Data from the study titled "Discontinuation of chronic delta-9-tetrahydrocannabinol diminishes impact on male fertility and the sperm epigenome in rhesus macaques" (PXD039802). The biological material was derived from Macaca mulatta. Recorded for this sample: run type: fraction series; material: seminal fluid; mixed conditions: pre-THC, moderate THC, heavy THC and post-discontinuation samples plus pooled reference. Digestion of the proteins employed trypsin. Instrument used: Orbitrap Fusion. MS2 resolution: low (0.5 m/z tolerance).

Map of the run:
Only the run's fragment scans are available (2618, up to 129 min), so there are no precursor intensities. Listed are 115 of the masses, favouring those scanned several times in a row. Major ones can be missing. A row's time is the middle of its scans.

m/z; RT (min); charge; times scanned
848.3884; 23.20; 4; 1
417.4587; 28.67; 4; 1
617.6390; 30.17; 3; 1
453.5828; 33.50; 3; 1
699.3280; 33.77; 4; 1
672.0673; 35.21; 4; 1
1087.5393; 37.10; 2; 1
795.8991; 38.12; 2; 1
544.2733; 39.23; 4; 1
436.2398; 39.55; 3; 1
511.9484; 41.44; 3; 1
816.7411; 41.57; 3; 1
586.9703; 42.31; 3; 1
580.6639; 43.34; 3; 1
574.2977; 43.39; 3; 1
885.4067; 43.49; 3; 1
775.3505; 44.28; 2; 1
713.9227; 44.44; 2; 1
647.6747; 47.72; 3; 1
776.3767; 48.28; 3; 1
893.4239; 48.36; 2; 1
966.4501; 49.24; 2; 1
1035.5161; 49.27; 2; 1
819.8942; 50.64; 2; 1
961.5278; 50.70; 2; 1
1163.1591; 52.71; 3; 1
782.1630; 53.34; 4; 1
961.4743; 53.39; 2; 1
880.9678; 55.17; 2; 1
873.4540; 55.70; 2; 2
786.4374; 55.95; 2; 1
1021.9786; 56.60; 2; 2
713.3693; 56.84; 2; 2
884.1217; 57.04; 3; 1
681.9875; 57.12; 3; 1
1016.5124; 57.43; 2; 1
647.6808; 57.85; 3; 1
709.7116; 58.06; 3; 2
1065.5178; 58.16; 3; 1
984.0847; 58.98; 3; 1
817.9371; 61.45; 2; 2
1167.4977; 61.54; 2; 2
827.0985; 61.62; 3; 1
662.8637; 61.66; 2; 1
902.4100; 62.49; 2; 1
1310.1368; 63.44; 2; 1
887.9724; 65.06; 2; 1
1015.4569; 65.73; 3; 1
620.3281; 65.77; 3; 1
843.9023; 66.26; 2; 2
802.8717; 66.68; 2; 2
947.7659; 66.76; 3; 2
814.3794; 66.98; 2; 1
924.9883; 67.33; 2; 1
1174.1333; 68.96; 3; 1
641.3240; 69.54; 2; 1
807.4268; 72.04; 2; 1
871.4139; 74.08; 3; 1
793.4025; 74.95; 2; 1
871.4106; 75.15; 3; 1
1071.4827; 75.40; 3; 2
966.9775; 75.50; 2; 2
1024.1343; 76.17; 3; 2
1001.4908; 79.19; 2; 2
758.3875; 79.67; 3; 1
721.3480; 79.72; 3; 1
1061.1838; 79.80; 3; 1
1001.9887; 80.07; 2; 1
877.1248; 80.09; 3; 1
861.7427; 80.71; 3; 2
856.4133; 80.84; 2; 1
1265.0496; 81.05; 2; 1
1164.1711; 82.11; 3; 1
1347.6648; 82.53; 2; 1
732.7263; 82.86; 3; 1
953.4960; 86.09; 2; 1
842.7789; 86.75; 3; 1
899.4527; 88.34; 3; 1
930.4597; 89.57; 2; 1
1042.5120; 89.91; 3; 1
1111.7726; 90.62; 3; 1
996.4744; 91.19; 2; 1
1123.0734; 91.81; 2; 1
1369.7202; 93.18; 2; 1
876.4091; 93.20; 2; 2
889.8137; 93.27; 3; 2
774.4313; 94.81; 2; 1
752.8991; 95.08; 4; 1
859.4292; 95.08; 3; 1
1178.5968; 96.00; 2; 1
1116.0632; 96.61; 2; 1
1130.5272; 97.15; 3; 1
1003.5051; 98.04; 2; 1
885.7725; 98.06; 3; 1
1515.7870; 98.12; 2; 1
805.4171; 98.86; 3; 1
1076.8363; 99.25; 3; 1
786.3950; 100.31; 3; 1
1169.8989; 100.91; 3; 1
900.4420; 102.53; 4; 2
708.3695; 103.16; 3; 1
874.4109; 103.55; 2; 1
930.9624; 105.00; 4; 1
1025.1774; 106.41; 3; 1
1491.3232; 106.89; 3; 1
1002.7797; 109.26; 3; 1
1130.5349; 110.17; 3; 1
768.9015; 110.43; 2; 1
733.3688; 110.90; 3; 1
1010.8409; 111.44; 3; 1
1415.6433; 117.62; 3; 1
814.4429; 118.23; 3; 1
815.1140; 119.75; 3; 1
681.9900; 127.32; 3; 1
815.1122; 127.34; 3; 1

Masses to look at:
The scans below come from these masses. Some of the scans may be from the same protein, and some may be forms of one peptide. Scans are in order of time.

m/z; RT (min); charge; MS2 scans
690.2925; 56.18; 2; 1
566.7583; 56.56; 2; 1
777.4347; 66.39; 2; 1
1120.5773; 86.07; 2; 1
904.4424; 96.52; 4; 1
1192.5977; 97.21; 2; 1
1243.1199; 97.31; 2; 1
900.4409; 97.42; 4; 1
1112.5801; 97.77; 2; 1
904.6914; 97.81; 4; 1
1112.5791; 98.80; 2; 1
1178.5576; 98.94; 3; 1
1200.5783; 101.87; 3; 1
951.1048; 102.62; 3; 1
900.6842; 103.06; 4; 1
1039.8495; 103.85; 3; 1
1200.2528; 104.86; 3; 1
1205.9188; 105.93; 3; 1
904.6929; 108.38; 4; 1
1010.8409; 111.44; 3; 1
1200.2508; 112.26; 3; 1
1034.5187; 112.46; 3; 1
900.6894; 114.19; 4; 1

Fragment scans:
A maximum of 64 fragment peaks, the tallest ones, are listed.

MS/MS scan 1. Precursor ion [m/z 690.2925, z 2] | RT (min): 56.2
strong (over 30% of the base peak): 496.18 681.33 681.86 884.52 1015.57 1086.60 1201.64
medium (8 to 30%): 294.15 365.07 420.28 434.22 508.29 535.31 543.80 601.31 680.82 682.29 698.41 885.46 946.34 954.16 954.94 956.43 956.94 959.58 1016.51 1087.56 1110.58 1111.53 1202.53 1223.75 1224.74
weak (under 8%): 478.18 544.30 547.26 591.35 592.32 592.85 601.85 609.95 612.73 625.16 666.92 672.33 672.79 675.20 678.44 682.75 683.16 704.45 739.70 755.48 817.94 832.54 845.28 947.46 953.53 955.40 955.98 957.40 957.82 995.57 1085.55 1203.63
Annotated peaks: [(294.15, "y2+"), (365.07, "y3+"), (496.18, "y4+"), (625.16, "y5+"), (682.29, "y6+"), (845.28, "y7+"), (946.34, "y8+"), (434.22, "b1+"), (535.31, "b2+"), (698.41, "b3+"), (755.48, "b4+"), (884.52, "b5+"), (1015.57, "b6+"), (1086.60, "b7+"), (1201.64, "b8+"), (478.18, "y4-H2O+"), (681.33, "precursor-H2O++"), (885.46, "b5+ iso1"), (947.46, "y8+ iso1"), (1016.51, "b6+ iso1"), (1087.56, "b7+ iso1"), (1202.53, "b8+ iso1")]
Matches:
* (+304.21)-ETYGEMADC(+57.02) | 99%
Source protein: Albumin (ALB, Q28522)

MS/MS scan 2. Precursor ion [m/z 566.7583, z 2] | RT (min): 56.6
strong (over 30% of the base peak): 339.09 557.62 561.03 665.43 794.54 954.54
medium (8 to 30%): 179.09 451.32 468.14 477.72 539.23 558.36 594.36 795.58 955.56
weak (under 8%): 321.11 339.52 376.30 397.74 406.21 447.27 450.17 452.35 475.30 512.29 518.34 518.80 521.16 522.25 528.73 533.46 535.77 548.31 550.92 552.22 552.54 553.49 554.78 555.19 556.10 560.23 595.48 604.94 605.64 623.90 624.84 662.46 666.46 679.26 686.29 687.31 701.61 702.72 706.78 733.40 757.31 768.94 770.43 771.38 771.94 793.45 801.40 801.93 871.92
Annotated peaks: [(179.09, "y1+"), (339.09, "y2+"), (468.14, "y3+"), (539.23, "y4+"), (686.29, "y5+"), (757.31, "y6+"), (376.30, "b1+"), (447.27, "b2+"), (594.36, "b3+"), (665.43, "b4+"), (794.54, "b5+"), (954.54, "b6+"), (321.11, "y2-H2O+"), (450.17, "y3-H2O+"), (521.16, "y4-H2O+"), (557.62, "precursor-H2O++"), (595.48, "b3+ iso1"), (666.46, "b4+ iso1"), (687.31, "y5+ iso1"), (795.58, "b5+ iso1"), (955.56, "b6+ iso1")]
Matches:
* (+304.21)-AAFAEC(+57.02)C(+57.02) | 99%
Source protein: Albumin (ALB, Q28522)

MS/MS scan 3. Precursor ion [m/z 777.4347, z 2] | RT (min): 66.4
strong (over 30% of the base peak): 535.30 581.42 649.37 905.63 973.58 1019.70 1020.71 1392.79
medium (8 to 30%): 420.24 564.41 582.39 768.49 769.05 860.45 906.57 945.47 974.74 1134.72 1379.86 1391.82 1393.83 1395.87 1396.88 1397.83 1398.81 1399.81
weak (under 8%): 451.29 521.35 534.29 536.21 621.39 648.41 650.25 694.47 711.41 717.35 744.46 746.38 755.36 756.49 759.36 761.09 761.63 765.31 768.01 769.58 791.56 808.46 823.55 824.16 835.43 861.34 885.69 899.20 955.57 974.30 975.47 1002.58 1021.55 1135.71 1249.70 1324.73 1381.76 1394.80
Annotated peaks: [(581.42, "y5+"), (694.47, "y6+"), (905.63, "y8+"), (1019.70, "y9+"), (1134.72, "y10+"), (420.24, "b1+"), (535.30, "b2+"), (649.37, "b3+"), (746.38, "b4+"), (860.45, "b5+"), (973.58, "b6+"), (1379.86, "b10+"), (564.41, "y5-NH3+"), (791.56, "y7-NH3+"), (1002.58, "y9-NH3+"), (955.57, "b6-H2O+"), (621.39, "a3+"), (768.49, "precursor-H2O++"), (536.21, "b2+ iso1"), (582.39, "y5+ iso1"), (650.25, "b3+ iso1"), (861.34, "b5+ iso1"), (906.57, "y8+ iso1"), (1020.71, "y9+ iso1"), (1135.71, "y10+ iso1")]
Matches:
* (+304.21)-DDNPNLPPLVR | 99%
Source protein: Albumin (ALB, Q28522)

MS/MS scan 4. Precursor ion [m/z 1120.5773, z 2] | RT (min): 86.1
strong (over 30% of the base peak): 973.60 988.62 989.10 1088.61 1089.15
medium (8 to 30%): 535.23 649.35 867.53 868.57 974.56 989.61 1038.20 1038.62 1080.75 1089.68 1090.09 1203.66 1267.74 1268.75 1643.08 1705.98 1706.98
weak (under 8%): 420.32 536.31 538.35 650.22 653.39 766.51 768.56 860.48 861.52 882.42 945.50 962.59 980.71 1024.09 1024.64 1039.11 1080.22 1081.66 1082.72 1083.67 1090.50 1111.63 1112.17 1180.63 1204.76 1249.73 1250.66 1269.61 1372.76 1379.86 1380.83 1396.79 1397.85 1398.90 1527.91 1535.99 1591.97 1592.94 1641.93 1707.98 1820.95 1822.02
Compared with scan 3, this peptide measures about 686.29 Da heavier. Shared peaks include scan 3's b1+, b2+, b3+, b5+, b6+ and b10+. Moved by the same mass: scan 3's y5+ to 1267.74 (y11+ here), y8+ to 1591.97 (y14+ here), y9+ to 1705.98 (y15+ here), y10+ to 1820.95 (y16+ here).
Annotated peaks: [(861.52, "y7+"), (1267.74, "y11+"), (1591.97, "y14+"), (1705.98, "y15+"), (1820.95, "y16+"), (420.32, "b1+"), (535.23, "b2+"), (649.35, "b3+"), (860.48, "b5+"), (973.60, "b6+"), (1379.86, "b10+"), (1535.99, "b11+"), (988.62, "b15++"), (1038.20, "b16++"), (1249.73, "y11-H2O+"), (945.50, "a6+"), (1111.63, "precursor-H2O++"), (536.31, "b2+ iso1"), (650.22, "b3+ iso1"), (974.56, "b6+ iso1")]
Matches:
* (+304.21)-DDNPNLPPLVRPEVDVM(+15.99) | 99%
Source protein: Albumin (ALB, Q28522)

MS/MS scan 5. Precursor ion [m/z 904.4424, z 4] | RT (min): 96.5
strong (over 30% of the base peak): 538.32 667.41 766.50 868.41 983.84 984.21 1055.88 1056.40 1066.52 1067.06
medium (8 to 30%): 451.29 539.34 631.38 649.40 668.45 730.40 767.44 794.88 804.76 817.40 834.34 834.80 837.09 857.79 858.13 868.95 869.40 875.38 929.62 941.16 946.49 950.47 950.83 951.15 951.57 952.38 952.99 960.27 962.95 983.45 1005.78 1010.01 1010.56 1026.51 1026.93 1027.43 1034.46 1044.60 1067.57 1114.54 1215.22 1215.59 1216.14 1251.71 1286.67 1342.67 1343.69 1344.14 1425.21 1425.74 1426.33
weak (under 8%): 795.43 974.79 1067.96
Annotated peaks: [(451.29, "y1+"), (538.32, "y2+"), (667.41, "y3+"), (766.50, "y4+"), (929.62, "y5+"), (1044.60, "y6+"), (730.40, "b10++"), (794.88, "b11++"), (868.41, "b12++"), (1010.01, "b15++"), (1066.52, "b16++"), (1215.22, "b19++"), (1425.21, "b23++"), (649.40, "y3-H2O+"), (1026.51, "y6-H2O+"), (1027.43, "y6-NH3+"), (539.34, "y2+ iso1"), (668.45, "y3+ iso1"), (767.44, "y4+ iso1")]
Matches:
* (+304.21)-SHC(+57.02)LAEVENDEM(+15.99)PADLPSLAADYVESK(+304.21) | 99%
Source protein: Albumin (ALB, Q28522)

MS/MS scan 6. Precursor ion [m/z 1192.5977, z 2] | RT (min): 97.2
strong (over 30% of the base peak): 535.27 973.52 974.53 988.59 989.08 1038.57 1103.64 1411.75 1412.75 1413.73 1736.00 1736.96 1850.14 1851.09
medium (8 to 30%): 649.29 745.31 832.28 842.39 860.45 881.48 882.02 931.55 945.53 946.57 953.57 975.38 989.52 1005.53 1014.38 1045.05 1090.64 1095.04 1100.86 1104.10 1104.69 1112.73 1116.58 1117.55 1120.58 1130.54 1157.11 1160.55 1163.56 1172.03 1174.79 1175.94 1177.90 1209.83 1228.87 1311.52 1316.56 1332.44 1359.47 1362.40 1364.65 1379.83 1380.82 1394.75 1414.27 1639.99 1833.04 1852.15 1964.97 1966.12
Compared with scan 3, the neutral mass is about 830.33 Da heavier. Shared peaks include that scan's b2+, b3+, b5+, b6+ and b10+. Shifted by that mass: that scan's y5+ to 1411.75 (y12+ here), y8+ to 1736.00 (y15+ here), y9+ to 1850.14 (y16+ here), y10+ to 1964.97 (y17+ here).
Annotated peaks: [(1005.53, "y8+"), (1411.75, "y12+"), (1736.00, "y15+"), (1850.14, "y16+"), (1964.97, "y17+"), (535.27, "b2+"), (649.29, "b3+"), (860.45, "b5+"), (973.52, "b6+"), (1379.83, "b10+"), (881.48, "b13++"), (1103.64, "b17++"), (1394.75, "y12-NH3+"), (842.39, "b5-H2O+"), (945.53, "a6+"), (1833.04, "y16-NH3+ or a14+"), (974.53, "b6+ iso1"), (1380.82, "b10+ iso1"), (1412.75, "y12+ iso1"), (1736.96, "y15+ iso1"), (1851.09, "y16+ iso1"), (1966.12, "y17+ iso1")]
Matches:
* (+304.21)-DDNPNLPPLVRPEVDVMC(+57.02) | 99%
Source protein: Albumin (ALB, Q28522)

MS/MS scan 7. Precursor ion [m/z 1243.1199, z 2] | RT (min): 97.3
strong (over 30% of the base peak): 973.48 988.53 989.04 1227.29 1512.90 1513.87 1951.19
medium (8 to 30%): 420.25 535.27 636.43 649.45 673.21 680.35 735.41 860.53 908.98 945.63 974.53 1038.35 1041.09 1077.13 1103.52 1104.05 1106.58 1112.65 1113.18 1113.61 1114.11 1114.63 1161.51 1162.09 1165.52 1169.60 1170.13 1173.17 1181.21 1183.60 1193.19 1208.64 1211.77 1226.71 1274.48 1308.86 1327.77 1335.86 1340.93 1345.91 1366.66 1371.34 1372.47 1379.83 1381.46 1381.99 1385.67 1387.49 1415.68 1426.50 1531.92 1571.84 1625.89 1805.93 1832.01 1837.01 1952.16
Against scan 6, this peptide measures about 101.04 Da heavier. Shared peaks include that scan's b2+, b3+, b5+, b6+ and b10+. Moved by the same mass: that scan's y8+ to 1106.58 (y9+ here), y12+ to 1512.90 (y13+ here), y15+ to 1837.01 (y16+ here), y16+ to 1951.19 (y17+ here).
Annotated peaks: [(1106.58, "y9+"), (1415.68, "y12+"), (1512.90, "y13+"), (1625.89, "y14+"), (1837.01, "y16+"), (1951.19, "y17+"), (420.25, "b1+"), (535.27, "b2+"), (649.45, "b3+"), (860.53, "b5+"), (973.48, "b6+"), (1379.83, "b10+"), (988.53, "b15++"), (1038.35, "b16++"), (945.63, "a6+"), (974.53, "b6+ iso1"), (1513.87, "y13+ iso1"), (1952.16, "y17+ iso1")]
Matches:
* (+304.21)-DDNPNLPPLVRPEVDVMC(+57.02)T | 99%
Source protein: Albumin (ALB, Q28522)

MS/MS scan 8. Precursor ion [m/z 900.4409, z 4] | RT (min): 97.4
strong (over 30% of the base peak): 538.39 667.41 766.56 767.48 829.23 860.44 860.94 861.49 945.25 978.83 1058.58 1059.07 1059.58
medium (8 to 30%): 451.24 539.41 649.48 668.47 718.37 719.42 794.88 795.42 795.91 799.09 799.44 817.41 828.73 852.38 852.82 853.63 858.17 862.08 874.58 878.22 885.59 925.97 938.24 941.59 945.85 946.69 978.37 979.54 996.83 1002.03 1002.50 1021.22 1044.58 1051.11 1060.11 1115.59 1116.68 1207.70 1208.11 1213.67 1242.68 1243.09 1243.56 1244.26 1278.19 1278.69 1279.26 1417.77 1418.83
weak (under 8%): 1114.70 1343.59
Compared with scan 5, this peptide measures about 16.01 Da lighter. The peaks in common include scan 5's b11++, y1+, y2+, y3+, y4+ and y6+. Moved by the same mass, divided by the ion's charge: scan 5's b12++ to 860.44, b15++ to 1002.03, b16++ to 1058.58.
Annotated peaks: [(451.24, "y1+"), (538.39, "y2+"), (667.41, "y3+"), (766.56, "y4+"), (1044.58, "y6+"), (1115.59, "y7+"), (799.09, "y12++"), (1002.50, "b6+"), (794.88, "b11++"), (860.44, "b12++"), (1002.03, "b15++"), (1058.58, "b16++"), (1242.68, "b20++"), (1278.19, "b21++"), (539.41, "y2+ iso1"), (668.47, "y3+ iso1"), (767.48, "y4+ iso1"), (1116.68, "y7+ iso1")]
Matches:
* (+304.21)-SHC(+57.02)LAEVENDEMPADLPSLAADYVESK(+304.21) | 90%
Source protein: Albumin (ALB, Q28522)

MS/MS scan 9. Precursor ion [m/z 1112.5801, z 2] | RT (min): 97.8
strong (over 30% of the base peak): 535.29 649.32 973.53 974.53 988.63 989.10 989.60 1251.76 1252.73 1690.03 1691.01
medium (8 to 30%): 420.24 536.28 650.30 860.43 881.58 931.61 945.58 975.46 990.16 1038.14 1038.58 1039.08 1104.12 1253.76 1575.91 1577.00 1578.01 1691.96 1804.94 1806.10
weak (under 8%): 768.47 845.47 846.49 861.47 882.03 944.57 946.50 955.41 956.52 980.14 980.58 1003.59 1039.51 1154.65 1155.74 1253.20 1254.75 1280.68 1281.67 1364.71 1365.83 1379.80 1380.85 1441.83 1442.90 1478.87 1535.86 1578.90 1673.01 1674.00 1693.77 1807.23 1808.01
Relative to scan 4, the neutral mass is about 15.99 Da lighter. Recurring here: that scan's b2+, b3+, b5+, b6+, b10+, b11+, b15++ and b16++. Shifted by that mass: that scan's y7+ to 845.47, y11+ to 1251.76, y14+ to 1575.91, y15+ to 1690.03, y16+ to 1804.94.
Annotated peaks: [(845.47, "y7+"), (944.57, "y8+"), (1154.65, "y10+"), (1251.76, "y11+"), (1364.71, "y12+"), (1478.87, "y13+"), (1575.91, "y14+"), (1690.03, "y15+"), (1804.94, "y16+"), (420.24, "b1+"), (535.29, "b2+"), (649.32, "b3+"), (860.43, "b5+"), (973.53, "b6+"), (1280.68, "b9+"), (1379.80, "b10+"), (1535.86, "b11+"), (768.47, "b11++"), (881.58, "b13++"), (988.63, "b15++"), (1038.14, "b16++"), (1673.01, "y15-NH3+"), (955.41, "b6-H2O+"), (945.58, "a6+"), (536.28, "b2+ iso1"), (650.30, "b3+ iso1"), (846.49, "y7+ iso1"), (861.47, "b5+ iso1"), (974.53, "b6+ iso1"), (1155.74, "y10+ iso1"), (1252.73, "y11+ iso1"), (1281.67, "b9+ iso1"), (1380.85, "b10+ iso1"), (1577.00, "y14+ iso1"), (1674.00, "y15-NH3+ iso1"), (1691.01, "y15+ iso1")]
Matches:
* (+304.21)-DDNPNLPPLVRPEVDVM | 99%
Source protein: Albumin (ALB, Q28522)

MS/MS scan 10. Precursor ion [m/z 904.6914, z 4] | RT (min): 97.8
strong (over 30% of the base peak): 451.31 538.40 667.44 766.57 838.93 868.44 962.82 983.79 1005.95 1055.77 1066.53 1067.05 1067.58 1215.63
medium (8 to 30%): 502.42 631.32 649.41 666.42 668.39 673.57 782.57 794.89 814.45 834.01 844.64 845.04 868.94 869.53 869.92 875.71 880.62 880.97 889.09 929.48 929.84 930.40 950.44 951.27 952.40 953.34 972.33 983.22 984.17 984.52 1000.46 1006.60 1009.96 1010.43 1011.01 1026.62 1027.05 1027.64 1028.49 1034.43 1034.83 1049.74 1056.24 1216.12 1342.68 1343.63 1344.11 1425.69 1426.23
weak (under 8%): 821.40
Annotated peaks: [(451.31, "y1+"), (538.40, "y2+"), (667.44, "y3+"), (766.57, "y4+"), (929.48, "y5+"), (794.89, "b11++"), (868.44, "b12++"), (1010.43, "b15++"), (1066.53, "b16++"), (1344.11, "b22++"), (649.41, "y3-H2O+"), (1026.62, "y6-H2O+"), (984.52, "b6-H2O+"), (668.39, "y3+ iso1")]
Matches:
* (+304.21)-SHC(+57.02)LAEVENDEM(+15.99)PADLPSLAADYVESK(+304.21) with an M+1 precursor | 40%
* (+304.21)-SHC(+57.02)LAEVEN(+0.98)DEM(+15.99)PADLPSLAADYVESK(+304.21) | 25%
* other | 35%
Source protein: Albumin (ALB, Q28522), if the peptide is right

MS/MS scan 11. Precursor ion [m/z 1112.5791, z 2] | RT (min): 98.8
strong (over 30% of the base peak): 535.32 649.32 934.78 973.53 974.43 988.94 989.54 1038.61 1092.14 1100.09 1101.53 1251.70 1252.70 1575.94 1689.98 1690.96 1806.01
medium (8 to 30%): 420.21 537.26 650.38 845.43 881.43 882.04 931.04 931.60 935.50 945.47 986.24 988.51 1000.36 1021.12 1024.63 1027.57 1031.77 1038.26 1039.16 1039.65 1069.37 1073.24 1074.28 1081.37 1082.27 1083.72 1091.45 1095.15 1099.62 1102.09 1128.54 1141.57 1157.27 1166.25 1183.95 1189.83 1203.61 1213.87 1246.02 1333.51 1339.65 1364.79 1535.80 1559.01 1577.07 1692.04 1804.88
Same precursor as scan 9. Shared peaks include scan 9's b11+, b16++, y7+, y11+, y12+, y14+, y15+ and y16+.
Annotated peaks: [(845.43, "y7+"), (1251.70, "y11+"), (1364.79, "y12+"), (1575.94, "y14+"), (1689.98, "y15+"), (1804.88, "y16+"), (420.21, "b1+"), (535.32, "b2+"), (649.32, "b3+"), (973.53, "b6+"), (1535.80, "b11+"), (931.04, "b14++"), (1038.26, "b16++"), (945.47, "a6+"), (650.38, "b3+ iso1"), (974.43, "b6+ iso1"), (1252.70, "y11+ iso1"), (1577.07, "y14+ iso1")]
Matches:
* (+304.21)-DDNPNLPPLVRPEVDVM | 99%
Source protein: Albumin (ALB, Q28522)

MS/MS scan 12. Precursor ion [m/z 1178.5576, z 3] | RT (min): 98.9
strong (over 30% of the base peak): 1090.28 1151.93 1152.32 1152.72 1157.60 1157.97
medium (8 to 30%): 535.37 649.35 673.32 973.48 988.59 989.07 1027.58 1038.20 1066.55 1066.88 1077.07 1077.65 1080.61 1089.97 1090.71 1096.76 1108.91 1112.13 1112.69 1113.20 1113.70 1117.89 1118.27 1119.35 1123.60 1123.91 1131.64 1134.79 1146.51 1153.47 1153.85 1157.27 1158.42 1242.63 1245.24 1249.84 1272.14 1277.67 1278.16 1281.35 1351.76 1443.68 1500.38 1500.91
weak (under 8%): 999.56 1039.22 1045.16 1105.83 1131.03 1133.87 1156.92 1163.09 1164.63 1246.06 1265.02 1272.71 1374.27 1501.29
Relative to scan 4, this peptide measures about 1293.51 Da heavier. Recurring here: that scan's b2+, b3+, b6+, b15++ and b16++.
Annotated peaks: [(1152.32, "y10+"), (1281.35, "y22++"), (1443.68, "y25++"), (1500.38, "y26++"), (535.37, "b2+"), (649.35, "b3+"), (973.48, "b6+"), (988.59, "b15++"), (1038.20, "b16++"), (1277.67, "b20++"), (1066.55, "b25+++"), (1090.28, "b26+++"), (1123.91, "b27+++")]
Matches:
* (+304.21)-DDNPNLPPLVRPEVDVM(+15.99)C(+57.02)TAFHDNEATF | 50%
* other | 50%
Source protein: Albumin (ALB, Q28522), if the peptide is right

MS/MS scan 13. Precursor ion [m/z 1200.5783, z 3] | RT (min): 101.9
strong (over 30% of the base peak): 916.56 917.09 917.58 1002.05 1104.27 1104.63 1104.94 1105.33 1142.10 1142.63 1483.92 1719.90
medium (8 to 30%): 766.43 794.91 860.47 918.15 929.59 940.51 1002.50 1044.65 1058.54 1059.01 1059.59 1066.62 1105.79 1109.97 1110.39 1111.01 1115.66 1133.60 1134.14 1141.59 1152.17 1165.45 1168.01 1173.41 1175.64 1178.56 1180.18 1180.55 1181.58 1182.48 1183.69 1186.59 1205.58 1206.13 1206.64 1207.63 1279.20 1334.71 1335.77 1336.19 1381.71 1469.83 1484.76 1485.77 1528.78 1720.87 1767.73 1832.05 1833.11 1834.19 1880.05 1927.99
Annotated peaks: [(766.43, "y4+"), (929.59, "y5+"), (1044.65, "y6+"), (1115.66, "y7+"), (1186.59, "y8+"), (1483.92, "y11+"), (1880.05, "y15+"), (940.51, "y15++"), (794.91, "b11++"), (1719.90, "b12+"), (860.47, "b12++"), (1002.05, "b15++"), (1058.54, "b16++"), (1141.59, "b18-H2O++"), (1484.76, "y11+ iso1"), (1720.87, "b12+ iso1")]
Matches:
* (+304.21)-SHC(+57.02)LAEVENDEMPADLPSLAADYVESK(+304.21) with an M+1 precursor | 55%
* (+304.21)-SHC(+57.02)LAEVEN(+0.98)DEMPADLPSLAADYVESK(+304.21) | 20%
* other | 25%
Source protein: Albumin (ALB, Q28522), if the peptide is right

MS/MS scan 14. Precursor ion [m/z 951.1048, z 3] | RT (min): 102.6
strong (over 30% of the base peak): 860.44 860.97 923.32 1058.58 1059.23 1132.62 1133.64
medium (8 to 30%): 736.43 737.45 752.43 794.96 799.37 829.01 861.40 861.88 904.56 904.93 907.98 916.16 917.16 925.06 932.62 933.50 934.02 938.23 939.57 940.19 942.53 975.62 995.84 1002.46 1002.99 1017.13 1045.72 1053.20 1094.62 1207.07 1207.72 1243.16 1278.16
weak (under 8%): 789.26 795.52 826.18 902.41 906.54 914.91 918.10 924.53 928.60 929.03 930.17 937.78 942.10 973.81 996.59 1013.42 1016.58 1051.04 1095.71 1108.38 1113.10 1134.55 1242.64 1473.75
Compared with scan 8, this peptide measures about 747.44 Da lighter. The peaks in common include scan 8's b6+, b11++, b12++, b16++, b20++ and b21++.
Annotated peaks: [(736.43, "y7+"), (1132.62, "y11+"), (1002.46, "b6+"), (794.96, "b11++"), (860.44, "b12++"), (1058.58, "b16++"), (1207.07, "b19++"), (1242.64, "b20++"), (1278.16, "b21++"), (737.45, "y7+ iso1"), (1133.64, "y11+ iso1")]
Matches:
* (+304.21)-SHC(+57.02)LAEVENDEMPADLPSLAADY | 85%
* other | 15%
Source protein: Albumin (ALB, Q28522)

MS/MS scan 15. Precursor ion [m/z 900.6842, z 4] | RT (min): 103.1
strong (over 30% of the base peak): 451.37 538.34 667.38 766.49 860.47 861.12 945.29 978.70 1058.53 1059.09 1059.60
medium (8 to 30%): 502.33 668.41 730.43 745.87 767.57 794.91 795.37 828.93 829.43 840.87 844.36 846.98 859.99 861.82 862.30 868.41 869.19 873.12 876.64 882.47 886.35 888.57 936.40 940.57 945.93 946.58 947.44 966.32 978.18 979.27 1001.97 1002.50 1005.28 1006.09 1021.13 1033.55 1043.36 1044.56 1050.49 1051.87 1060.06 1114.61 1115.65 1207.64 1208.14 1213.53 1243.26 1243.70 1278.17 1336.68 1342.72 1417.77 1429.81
Annotated peaks: [(451.37, "y1+"), (538.34, "y2+"), (667.38, "y3+"), (766.49, "y4+"), (1044.56, "y6+"), (1115.65, "y7+"), (940.57, "y15++"), (795.37, "b11++"), (861.12, "b12++"), (945.29, "b14++"), (1059.09, "b16++"), (1207.64, "b19++"), (1243.26, "b20++"), (1417.77, "b23++"), (1002.50, "b6+ or b15++"), (668.41, "y3+ iso1"), (767.57, "y4+ iso1")]
Matches:
* (+304.21)-SHC(+57.02)LAEVEN(+0.98)DEMPADLPSLAADYVESK(+304.21) | 40%
* (+304.21)-SHC(+57.02)LAEVENDEMPADLPSLAADYVESK(+304.21) with an M+1 precursor | 15%
* other | 45%
Source protein: Albumin (ALB, Q28522), if the peptide is right

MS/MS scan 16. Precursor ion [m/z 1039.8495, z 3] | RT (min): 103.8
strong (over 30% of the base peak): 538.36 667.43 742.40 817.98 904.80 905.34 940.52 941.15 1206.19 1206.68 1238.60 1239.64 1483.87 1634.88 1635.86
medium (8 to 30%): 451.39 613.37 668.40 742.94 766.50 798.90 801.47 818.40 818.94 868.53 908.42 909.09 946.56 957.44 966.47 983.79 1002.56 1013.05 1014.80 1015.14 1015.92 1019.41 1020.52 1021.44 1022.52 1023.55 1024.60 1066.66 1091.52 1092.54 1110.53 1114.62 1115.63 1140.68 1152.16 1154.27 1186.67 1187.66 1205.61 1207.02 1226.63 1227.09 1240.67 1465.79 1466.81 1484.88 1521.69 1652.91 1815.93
Against scan 5, the neutral mass is about 497.21 Da lighter. Shared peaks include scan 5's y1+, y2+, y3+ and y4+. Moved by the same mass, divided by the ion's charge: that scan's b16++ to 817.98 (b12++ here), b19++ to 966.47 (b15++ here).
Annotated peaks: [(451.39, "y1+"), (538.36, "y2+"), (667.43, "y3+"), (766.50, "y4+"), (1115.63, "y7+"), (1186.67, "y8+"), (1483.87, "y11+"), (742.40, "y11++"), (798.90, "y12++"), (940.52, "y15++"), (1091.52, "b7+"), (1238.60, "b8+"), (1521.69, "b11+"), (1634.88, "b12+"), (817.98, "b12++"), (966.47, "b15++"), (1465.79, "y11-H2O+"), (1466.81, "y11-NH3+"), (668.40, "y3+ iso1"), (1092.54, "b7+ iso1"), (1187.66, "y8+ iso1"), (1239.64, "b8+ iso1"), (1484.88, "y11+ iso1"), (1635.86, "b12+ iso1")]
Matches:
* (+304.21)-AEVENDEM(+15.99)PADLPSLAADYVESK(+304.21) | 90%
Source protein: Albumin (ALB, Q28522)

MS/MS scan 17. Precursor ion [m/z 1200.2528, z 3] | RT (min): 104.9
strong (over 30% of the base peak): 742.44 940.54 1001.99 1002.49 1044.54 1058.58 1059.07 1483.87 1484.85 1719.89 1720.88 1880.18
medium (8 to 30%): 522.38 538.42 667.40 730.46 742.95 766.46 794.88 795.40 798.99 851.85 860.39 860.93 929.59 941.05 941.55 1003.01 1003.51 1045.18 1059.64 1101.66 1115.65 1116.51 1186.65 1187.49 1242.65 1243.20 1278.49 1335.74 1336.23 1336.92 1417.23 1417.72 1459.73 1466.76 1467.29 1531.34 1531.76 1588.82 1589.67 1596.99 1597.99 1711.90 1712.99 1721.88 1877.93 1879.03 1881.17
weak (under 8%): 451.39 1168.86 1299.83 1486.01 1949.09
The same neutral mass as scan 8, in a different charge state, but 7 min later. Shared peaks include that scan's b21++, y1+, y2+, y3+, y4+, y6+, y7+ and y12++.
Annotated peaks: [(451.39, "y1+"), (538.42, "y2+"), (667.40, "y3+"), (766.46, "y4+"), (929.59, "y5+"), (1044.54, "y6+"), (1115.65, "y7+"), (1186.65, "y8+"), (1299.83, "y9+"), (1483.87, "y11+"), (742.44, "y11++"), (1596.99, "y12+"), (798.99, "y12++"), (1711.90, "y13+"), (1880.18, "y15+"), (940.54, "y15++"), (1101.66, "b7+"), (1459.73, "b10+"), (730.46, "b10++"), (1588.82, "b11+"), (794.88, "b11++"), (1719.89, "b12+"), (860.39, "b12++"), (1001.99, "b15++"), (1058.58, "b16++"), (1242.65, "b20++"), (1278.49, "b21++"), (1335.74, "b22++"), (1417.23, "b23++"), (1466.76, "b24++"), (1531.34, "b25++"), (1168.86, "y8-H2O+"), (1116.51, "y7+ iso1"), (1187.49, "y8+ iso1"), (1484.85, "y11+ iso1"), (1589.67, "b11+ iso1"), (1597.99, "y12+ iso1"), (1712.99, "y13+ iso1"), (1720.88, "b12+ iso1"), (1881.17, "y15+ iso1")]
Matches:
* (+304.21)-SHC(+57.02)LAEVENDEMPADLPSLAADYVESK(+304.21) | 99%
Source protein: Albumin (ALB, Q28522)

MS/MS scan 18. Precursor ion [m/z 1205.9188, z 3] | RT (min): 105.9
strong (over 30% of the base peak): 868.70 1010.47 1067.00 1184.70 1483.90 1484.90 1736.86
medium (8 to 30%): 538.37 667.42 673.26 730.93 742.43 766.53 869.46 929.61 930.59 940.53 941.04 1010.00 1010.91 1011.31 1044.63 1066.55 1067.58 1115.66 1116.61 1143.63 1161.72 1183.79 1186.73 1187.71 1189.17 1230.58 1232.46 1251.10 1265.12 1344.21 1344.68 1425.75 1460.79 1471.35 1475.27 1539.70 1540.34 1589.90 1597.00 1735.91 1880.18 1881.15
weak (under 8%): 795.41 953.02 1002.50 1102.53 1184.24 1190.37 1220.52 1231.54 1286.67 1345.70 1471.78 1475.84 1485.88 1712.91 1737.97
Against scan 5, the neutral mass is about 0.99 Da heavier. Shared peaks include that scan's b12++, b15++, b16++, y2+, y3+, y4+, y5+ and y6+.
Annotated peaks: [(538.37, "y2+"), (667.42, "y3+"), (766.53, "y4+"), (929.61, "y5+"), (1044.63, "y6+"), (1115.66, "y7+"), (1186.73, "y8+"), (1483.90, "y11+"), (742.43, "y11++"), (1597.00, "y12+"), (1880.18, "y15+"), (940.53, "y15++"), (1002.50, "b6+"), (1230.58, "b8+"), (1460.79, "b10+"), (730.93, "b10++"), (1589.90, "b11+"), (795.41, "b11++"), (1736.86, "b12+"), (868.70, "b12++"), (953.02, "b14++"), (1010.47, "b15++"), (1067.00, "b16++"), (1251.10, "b20++"), (1286.67, "b21++"), (1344.21, "b22++"), (1425.75, "b23++"), (1475.27, "b24++"), (1539.70, "b25++"), (1184.70, "y19-H2O++"), (930.59, "y5+ iso1"), (1116.61, "y7+ iso1"), (1187.71, "y8+ iso1"), (1231.54, "b8+ iso1"), (1484.90, "y11+ iso1"), (1737.97, "b12+ iso1"), (1881.15, "y15+ iso1")]
Matches:
* (+304.21)-SHC(+57.02)LAEVEN(+0.98)DEM(+15.99)PADLPSLAADYVESK(+304.21) | 85%
* other | 15%
Source protein: Albumin (ALB, Q28522)

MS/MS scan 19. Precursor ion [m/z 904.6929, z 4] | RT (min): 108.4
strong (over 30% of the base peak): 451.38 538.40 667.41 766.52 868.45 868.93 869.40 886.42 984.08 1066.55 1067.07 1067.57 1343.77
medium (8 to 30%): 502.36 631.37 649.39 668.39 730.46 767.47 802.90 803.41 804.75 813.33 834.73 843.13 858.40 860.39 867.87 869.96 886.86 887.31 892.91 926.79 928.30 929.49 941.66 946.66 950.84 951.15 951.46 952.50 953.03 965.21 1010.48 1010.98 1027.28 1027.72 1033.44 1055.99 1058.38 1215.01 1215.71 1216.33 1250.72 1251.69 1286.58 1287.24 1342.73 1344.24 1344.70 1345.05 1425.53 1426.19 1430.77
Annotated peaks: [(451.38, "y1+"), (538.40, "y2+"), (667.41, "y3+"), (766.52, "y4+"), (929.49, "y5+"), (730.46, "b10++"), (868.45, "b12++"), (1066.55, "b16++"), (1215.01, "b19++"), (1250.72, "b20++"), (1286.58, "b21++"), (1343.77, "b22++"), (649.39, "y3-H2O+"), (668.39, "y3+ iso1"), (767.47, "y4+ iso1")]
Matches:
* (+304.21)-SHC(+57.02)LAEVENDEM(+15.99)PADLPSLAADYVESK(+304.21) with an M+1 precursor | 30%
* (+304.21)-SHC(+57.02)LAEVEN(+0.98)DEM(+15.99)PADLPSLAADYVESK(+304.21) | 25%
* other | 45%
Source protein: Albumin (ALB, Q28522), if the peptide is right

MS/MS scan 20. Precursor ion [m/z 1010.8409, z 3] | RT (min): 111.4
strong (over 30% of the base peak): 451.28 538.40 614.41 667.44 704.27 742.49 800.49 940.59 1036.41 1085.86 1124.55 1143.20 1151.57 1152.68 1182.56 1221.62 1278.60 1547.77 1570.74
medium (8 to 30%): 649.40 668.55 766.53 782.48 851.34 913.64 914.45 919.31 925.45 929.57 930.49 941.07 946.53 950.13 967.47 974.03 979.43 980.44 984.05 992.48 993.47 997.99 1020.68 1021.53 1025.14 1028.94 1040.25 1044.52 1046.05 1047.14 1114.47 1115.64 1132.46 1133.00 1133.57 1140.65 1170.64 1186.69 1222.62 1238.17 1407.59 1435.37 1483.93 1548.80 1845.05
Against scan 8, the neutral mass is about 568.23 Da lighter. Shared peaks include that scan's y1+, y2+, y3+, y4+, y6+ and y7+.
Annotated peaks: [(451.28, "y1+"), (538.40, "y2+"), (667.44, "y3+"), (766.53, "y4+"), (929.57, "y5+"), (1044.52, "y6+"), (1115.64, "y7+"), (1186.69, "y8+"), (1483.93, "y11+"), (742.49, "y11++"), (940.59, "y15++"), (1151.57, "b7+"), (1547.77, "b11+"), (1845.05, "b14+"), (1133.00, "b18++"), (1182.56, "b19++"), (649.40, "y3-H2O+"), (1238.17, "b20-H2O++"), (992.48, "a6+"), (668.55, "y3+ iso1"), (930.49, "y5+ iso1"), (1152.68, "b7+ iso1"), (1548.80, "b11+ iso1")]
Matches:
* (+304.21)-EVENDEMPADLPSLAADYVESK(+304.21) | 99%
Source protein: Albumin (ALB, Q28522)

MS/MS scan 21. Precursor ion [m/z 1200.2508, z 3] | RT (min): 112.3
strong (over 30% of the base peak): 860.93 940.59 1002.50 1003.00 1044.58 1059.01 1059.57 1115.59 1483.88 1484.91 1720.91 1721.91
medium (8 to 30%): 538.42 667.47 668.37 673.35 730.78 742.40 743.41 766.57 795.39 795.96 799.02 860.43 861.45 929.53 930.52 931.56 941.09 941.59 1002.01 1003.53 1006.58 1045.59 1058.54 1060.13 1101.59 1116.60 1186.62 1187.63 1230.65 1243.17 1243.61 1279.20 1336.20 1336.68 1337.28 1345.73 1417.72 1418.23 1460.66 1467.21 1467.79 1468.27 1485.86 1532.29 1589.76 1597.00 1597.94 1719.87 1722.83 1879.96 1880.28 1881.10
The same neutral mass as scan 8, in a different charge state, but 15 min later. Shared peaks include that scan's b15++, b16++, y2+, y3+, y4+, y6+, y7+ and y12++.
Annotated peaks: [(538.42, "y2+"), (667.47, "y3+"), (766.57, "y4+"), (929.53, "y5+"), (1044.58, "y6+"), (1115.59, "y7+"), (1186.62, "y8+"), (1483.88, "y11+"), (742.40, "y11++"), (1597.00, "y12+"), (799.02, "y12++"), (1879.96, "y15+"), (940.59, "y15++"), (1002.50, "b6+"), (1101.59, "b7+"), (1230.65, "b8+"), (1719.87, "b12+"), (860.43, "b12++"), (1002.01, "b15++"), (1058.54, "b16++"), (668.37, "y3+ iso1"), (930.52, "y5+ iso1"), (1045.59, "y6+ iso1"), (1116.60, "y7+ iso1"), (1187.63, "y8+ iso1"), (1484.91, "y11+ iso1"), (1597.94, "y12+ iso1")]
Matches:
* (+304.21)-SHC(+57.02)LAEVENDEMPADLPSLAADYVESK(+304.21) | 99%
Source protein: Albumin (ALB, Q28522)

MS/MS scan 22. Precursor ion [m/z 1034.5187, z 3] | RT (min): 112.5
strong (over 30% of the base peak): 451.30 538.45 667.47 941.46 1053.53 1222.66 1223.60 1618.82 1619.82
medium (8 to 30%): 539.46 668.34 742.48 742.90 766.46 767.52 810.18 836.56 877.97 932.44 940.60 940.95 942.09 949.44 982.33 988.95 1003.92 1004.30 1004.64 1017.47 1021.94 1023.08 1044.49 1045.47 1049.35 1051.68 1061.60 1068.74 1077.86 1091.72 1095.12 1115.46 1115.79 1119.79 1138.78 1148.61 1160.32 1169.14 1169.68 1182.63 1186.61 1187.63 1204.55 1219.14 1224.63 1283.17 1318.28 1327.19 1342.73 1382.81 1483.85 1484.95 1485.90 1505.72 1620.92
Compared with scan 16, the neutral mass is about 15.99 Da lighter. Recurring here: scan 16's y2+, y3+, y4+, y7+, y8+, y11+, y11++ and y15++. Shifted by that mass, divided by the ion's charge: scan 16's b8+ to 1222.66, b11+ to 1505.72, b12+ to 1618.82, b12++ to 810.18.
Annotated peaks: [(451.30, "y1+"), (538.45, "y2+"), (667.47, "y3+"), (766.46, "y4+"), (1044.49, "y6+"), (1115.79, "y7+"), (1186.61, "y8+"), (1483.85, "y11+"), (742.48, "y11++"), (940.60, "y15++"), (1222.66, "b8+"), (1505.72, "b11+"), (1618.82, "b12+"), (810.18, "b12++"), (1169.68, "y8-NH3+"), (1061.60, "y17-H2O++"), (1204.55, "b8-H2O+"), (539.46, "y2+ iso1"), (668.34, "y3+ iso1"), (767.52, "y4+ iso1"), (1223.60, "b8+ iso1"), (1484.95, "y11+ iso1"), (1619.82, "b12+ iso1")]
Matches:
* (+304.21)-AEVENDEMPADLPSLAADYVESK(+304.21) | 99%
Source protein: Albumin (ALB, Q28522)

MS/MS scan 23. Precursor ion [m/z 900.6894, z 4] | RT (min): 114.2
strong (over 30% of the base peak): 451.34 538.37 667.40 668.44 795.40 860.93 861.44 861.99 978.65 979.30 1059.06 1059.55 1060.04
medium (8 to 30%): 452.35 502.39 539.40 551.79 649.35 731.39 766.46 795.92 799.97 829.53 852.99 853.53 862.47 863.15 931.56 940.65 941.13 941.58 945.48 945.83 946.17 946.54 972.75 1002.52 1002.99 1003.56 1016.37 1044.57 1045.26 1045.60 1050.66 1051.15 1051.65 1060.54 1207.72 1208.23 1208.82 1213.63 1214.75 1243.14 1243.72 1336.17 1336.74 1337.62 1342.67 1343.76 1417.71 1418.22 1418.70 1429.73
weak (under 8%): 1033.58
Annotated peaks: none made
Matches: none found

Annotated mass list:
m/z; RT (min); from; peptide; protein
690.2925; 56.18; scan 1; (+304.21)-ETYGEMADC(+57.02); ALB
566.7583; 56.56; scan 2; (+304.21)-AAFAEC(+57.02)C(+57.02); ALB
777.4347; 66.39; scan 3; (+304.21)-DDNPNLPPLVR; ALB
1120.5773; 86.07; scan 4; (+304.21)-DDNPNLPPLVRPEVDVM(+15.99); ALB
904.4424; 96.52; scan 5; (+304.21)-SHC(+57.02)LAEVENDEM(+15.99)PADLPSLAADYVESK(+304.21); ALB
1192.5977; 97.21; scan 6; (+304.21)-DDNPNLPPLVRPEVDVMC(+57.02); ALB
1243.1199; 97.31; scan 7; (+304.21)-DDNPNLPPLVRPEVDVMC(+57.02)T; ALB
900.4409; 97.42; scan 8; (+304.21)-SHC(+57.02)LAEVENDEMPADLPSLAADYVESK(+304.21); ALB
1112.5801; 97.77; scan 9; (+304.21)-DDNPNLPPLVRPEVDVM; ALB
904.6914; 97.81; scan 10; (+304.21)-SHC(+57.02)LAEVENDEM(+15.99)PADLPSLAADYVESK(+304.21) with an M+1 precursor (only a guess); ALB, if the peptide is right
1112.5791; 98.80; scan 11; (+304.21)-DDNPNLPPLVRPEVDVM; ALB
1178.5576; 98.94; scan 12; (+304.21)-DDNPNLPPLVRPEVDVM(+15.99)C(+57.02)TAFHDNEATF (uncertain); ALB, if the peptide is right
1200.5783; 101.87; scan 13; (+304.21)-SHC(+57.02)LAEVENDEMPADLPSLAADYVESK(+304.21) with an M+1 precursor (uncertain); ALB, if the peptide is right
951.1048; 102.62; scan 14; (+304.21)-SHC(+57.02)LAEVENDEMPADLPSLAADY; ALB
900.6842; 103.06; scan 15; (+304.21)-SHC(+57.02)LAEVEN(+0.98)DEMPADLPSLAADYVESK(+304.21) (only a guess); ALB, if the peptide is right
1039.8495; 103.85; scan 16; (+304.21)-AEVENDEM(+15.99)PADLPSLAADYVESK(+304.21); ALB
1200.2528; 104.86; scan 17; (+304.21)-SHC(+57.02)LAEVENDEMPADLPSLAADYVESK(+304.21); ALB
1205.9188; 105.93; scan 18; (+304.21)-SHC(+57.02)LAEVEN(+0.98)DEM(+15.99)PADLPSLAADYVESK(+304.21); ALB
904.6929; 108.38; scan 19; (+304.21)-SHC(+57.02)LAEVENDEM(+15.99)PADLPSLAADYVESK(+304.21) with an M+1 precursor (only a guess); ALB, if the peptide is right
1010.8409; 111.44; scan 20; (+304.21)-EVENDEMPADLPSLAADYVESK(+304.21); ALB
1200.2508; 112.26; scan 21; (+304.21)-SHC(+57.02)LAEVENDEMPADLPSLAADYVESK(+304.21); ALB
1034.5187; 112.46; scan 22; (+304.21)-AEVENDEMPADLPSLAADYVESK(+304.21); ALB
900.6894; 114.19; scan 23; unlabelled; -

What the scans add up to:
- Scans 1, 2, 3, 4, 5, 6, 7, 8, 9, 11, 14, 16, 17, 18, 20, 21 and 22: 10 peptides of Albumin (ALB, Q28522). These scans cover residues 98-106, 123-141, 179-185 and 303-329 of its 600 residues. Scans 10, 12, 13, 15 and 19 may belong here too.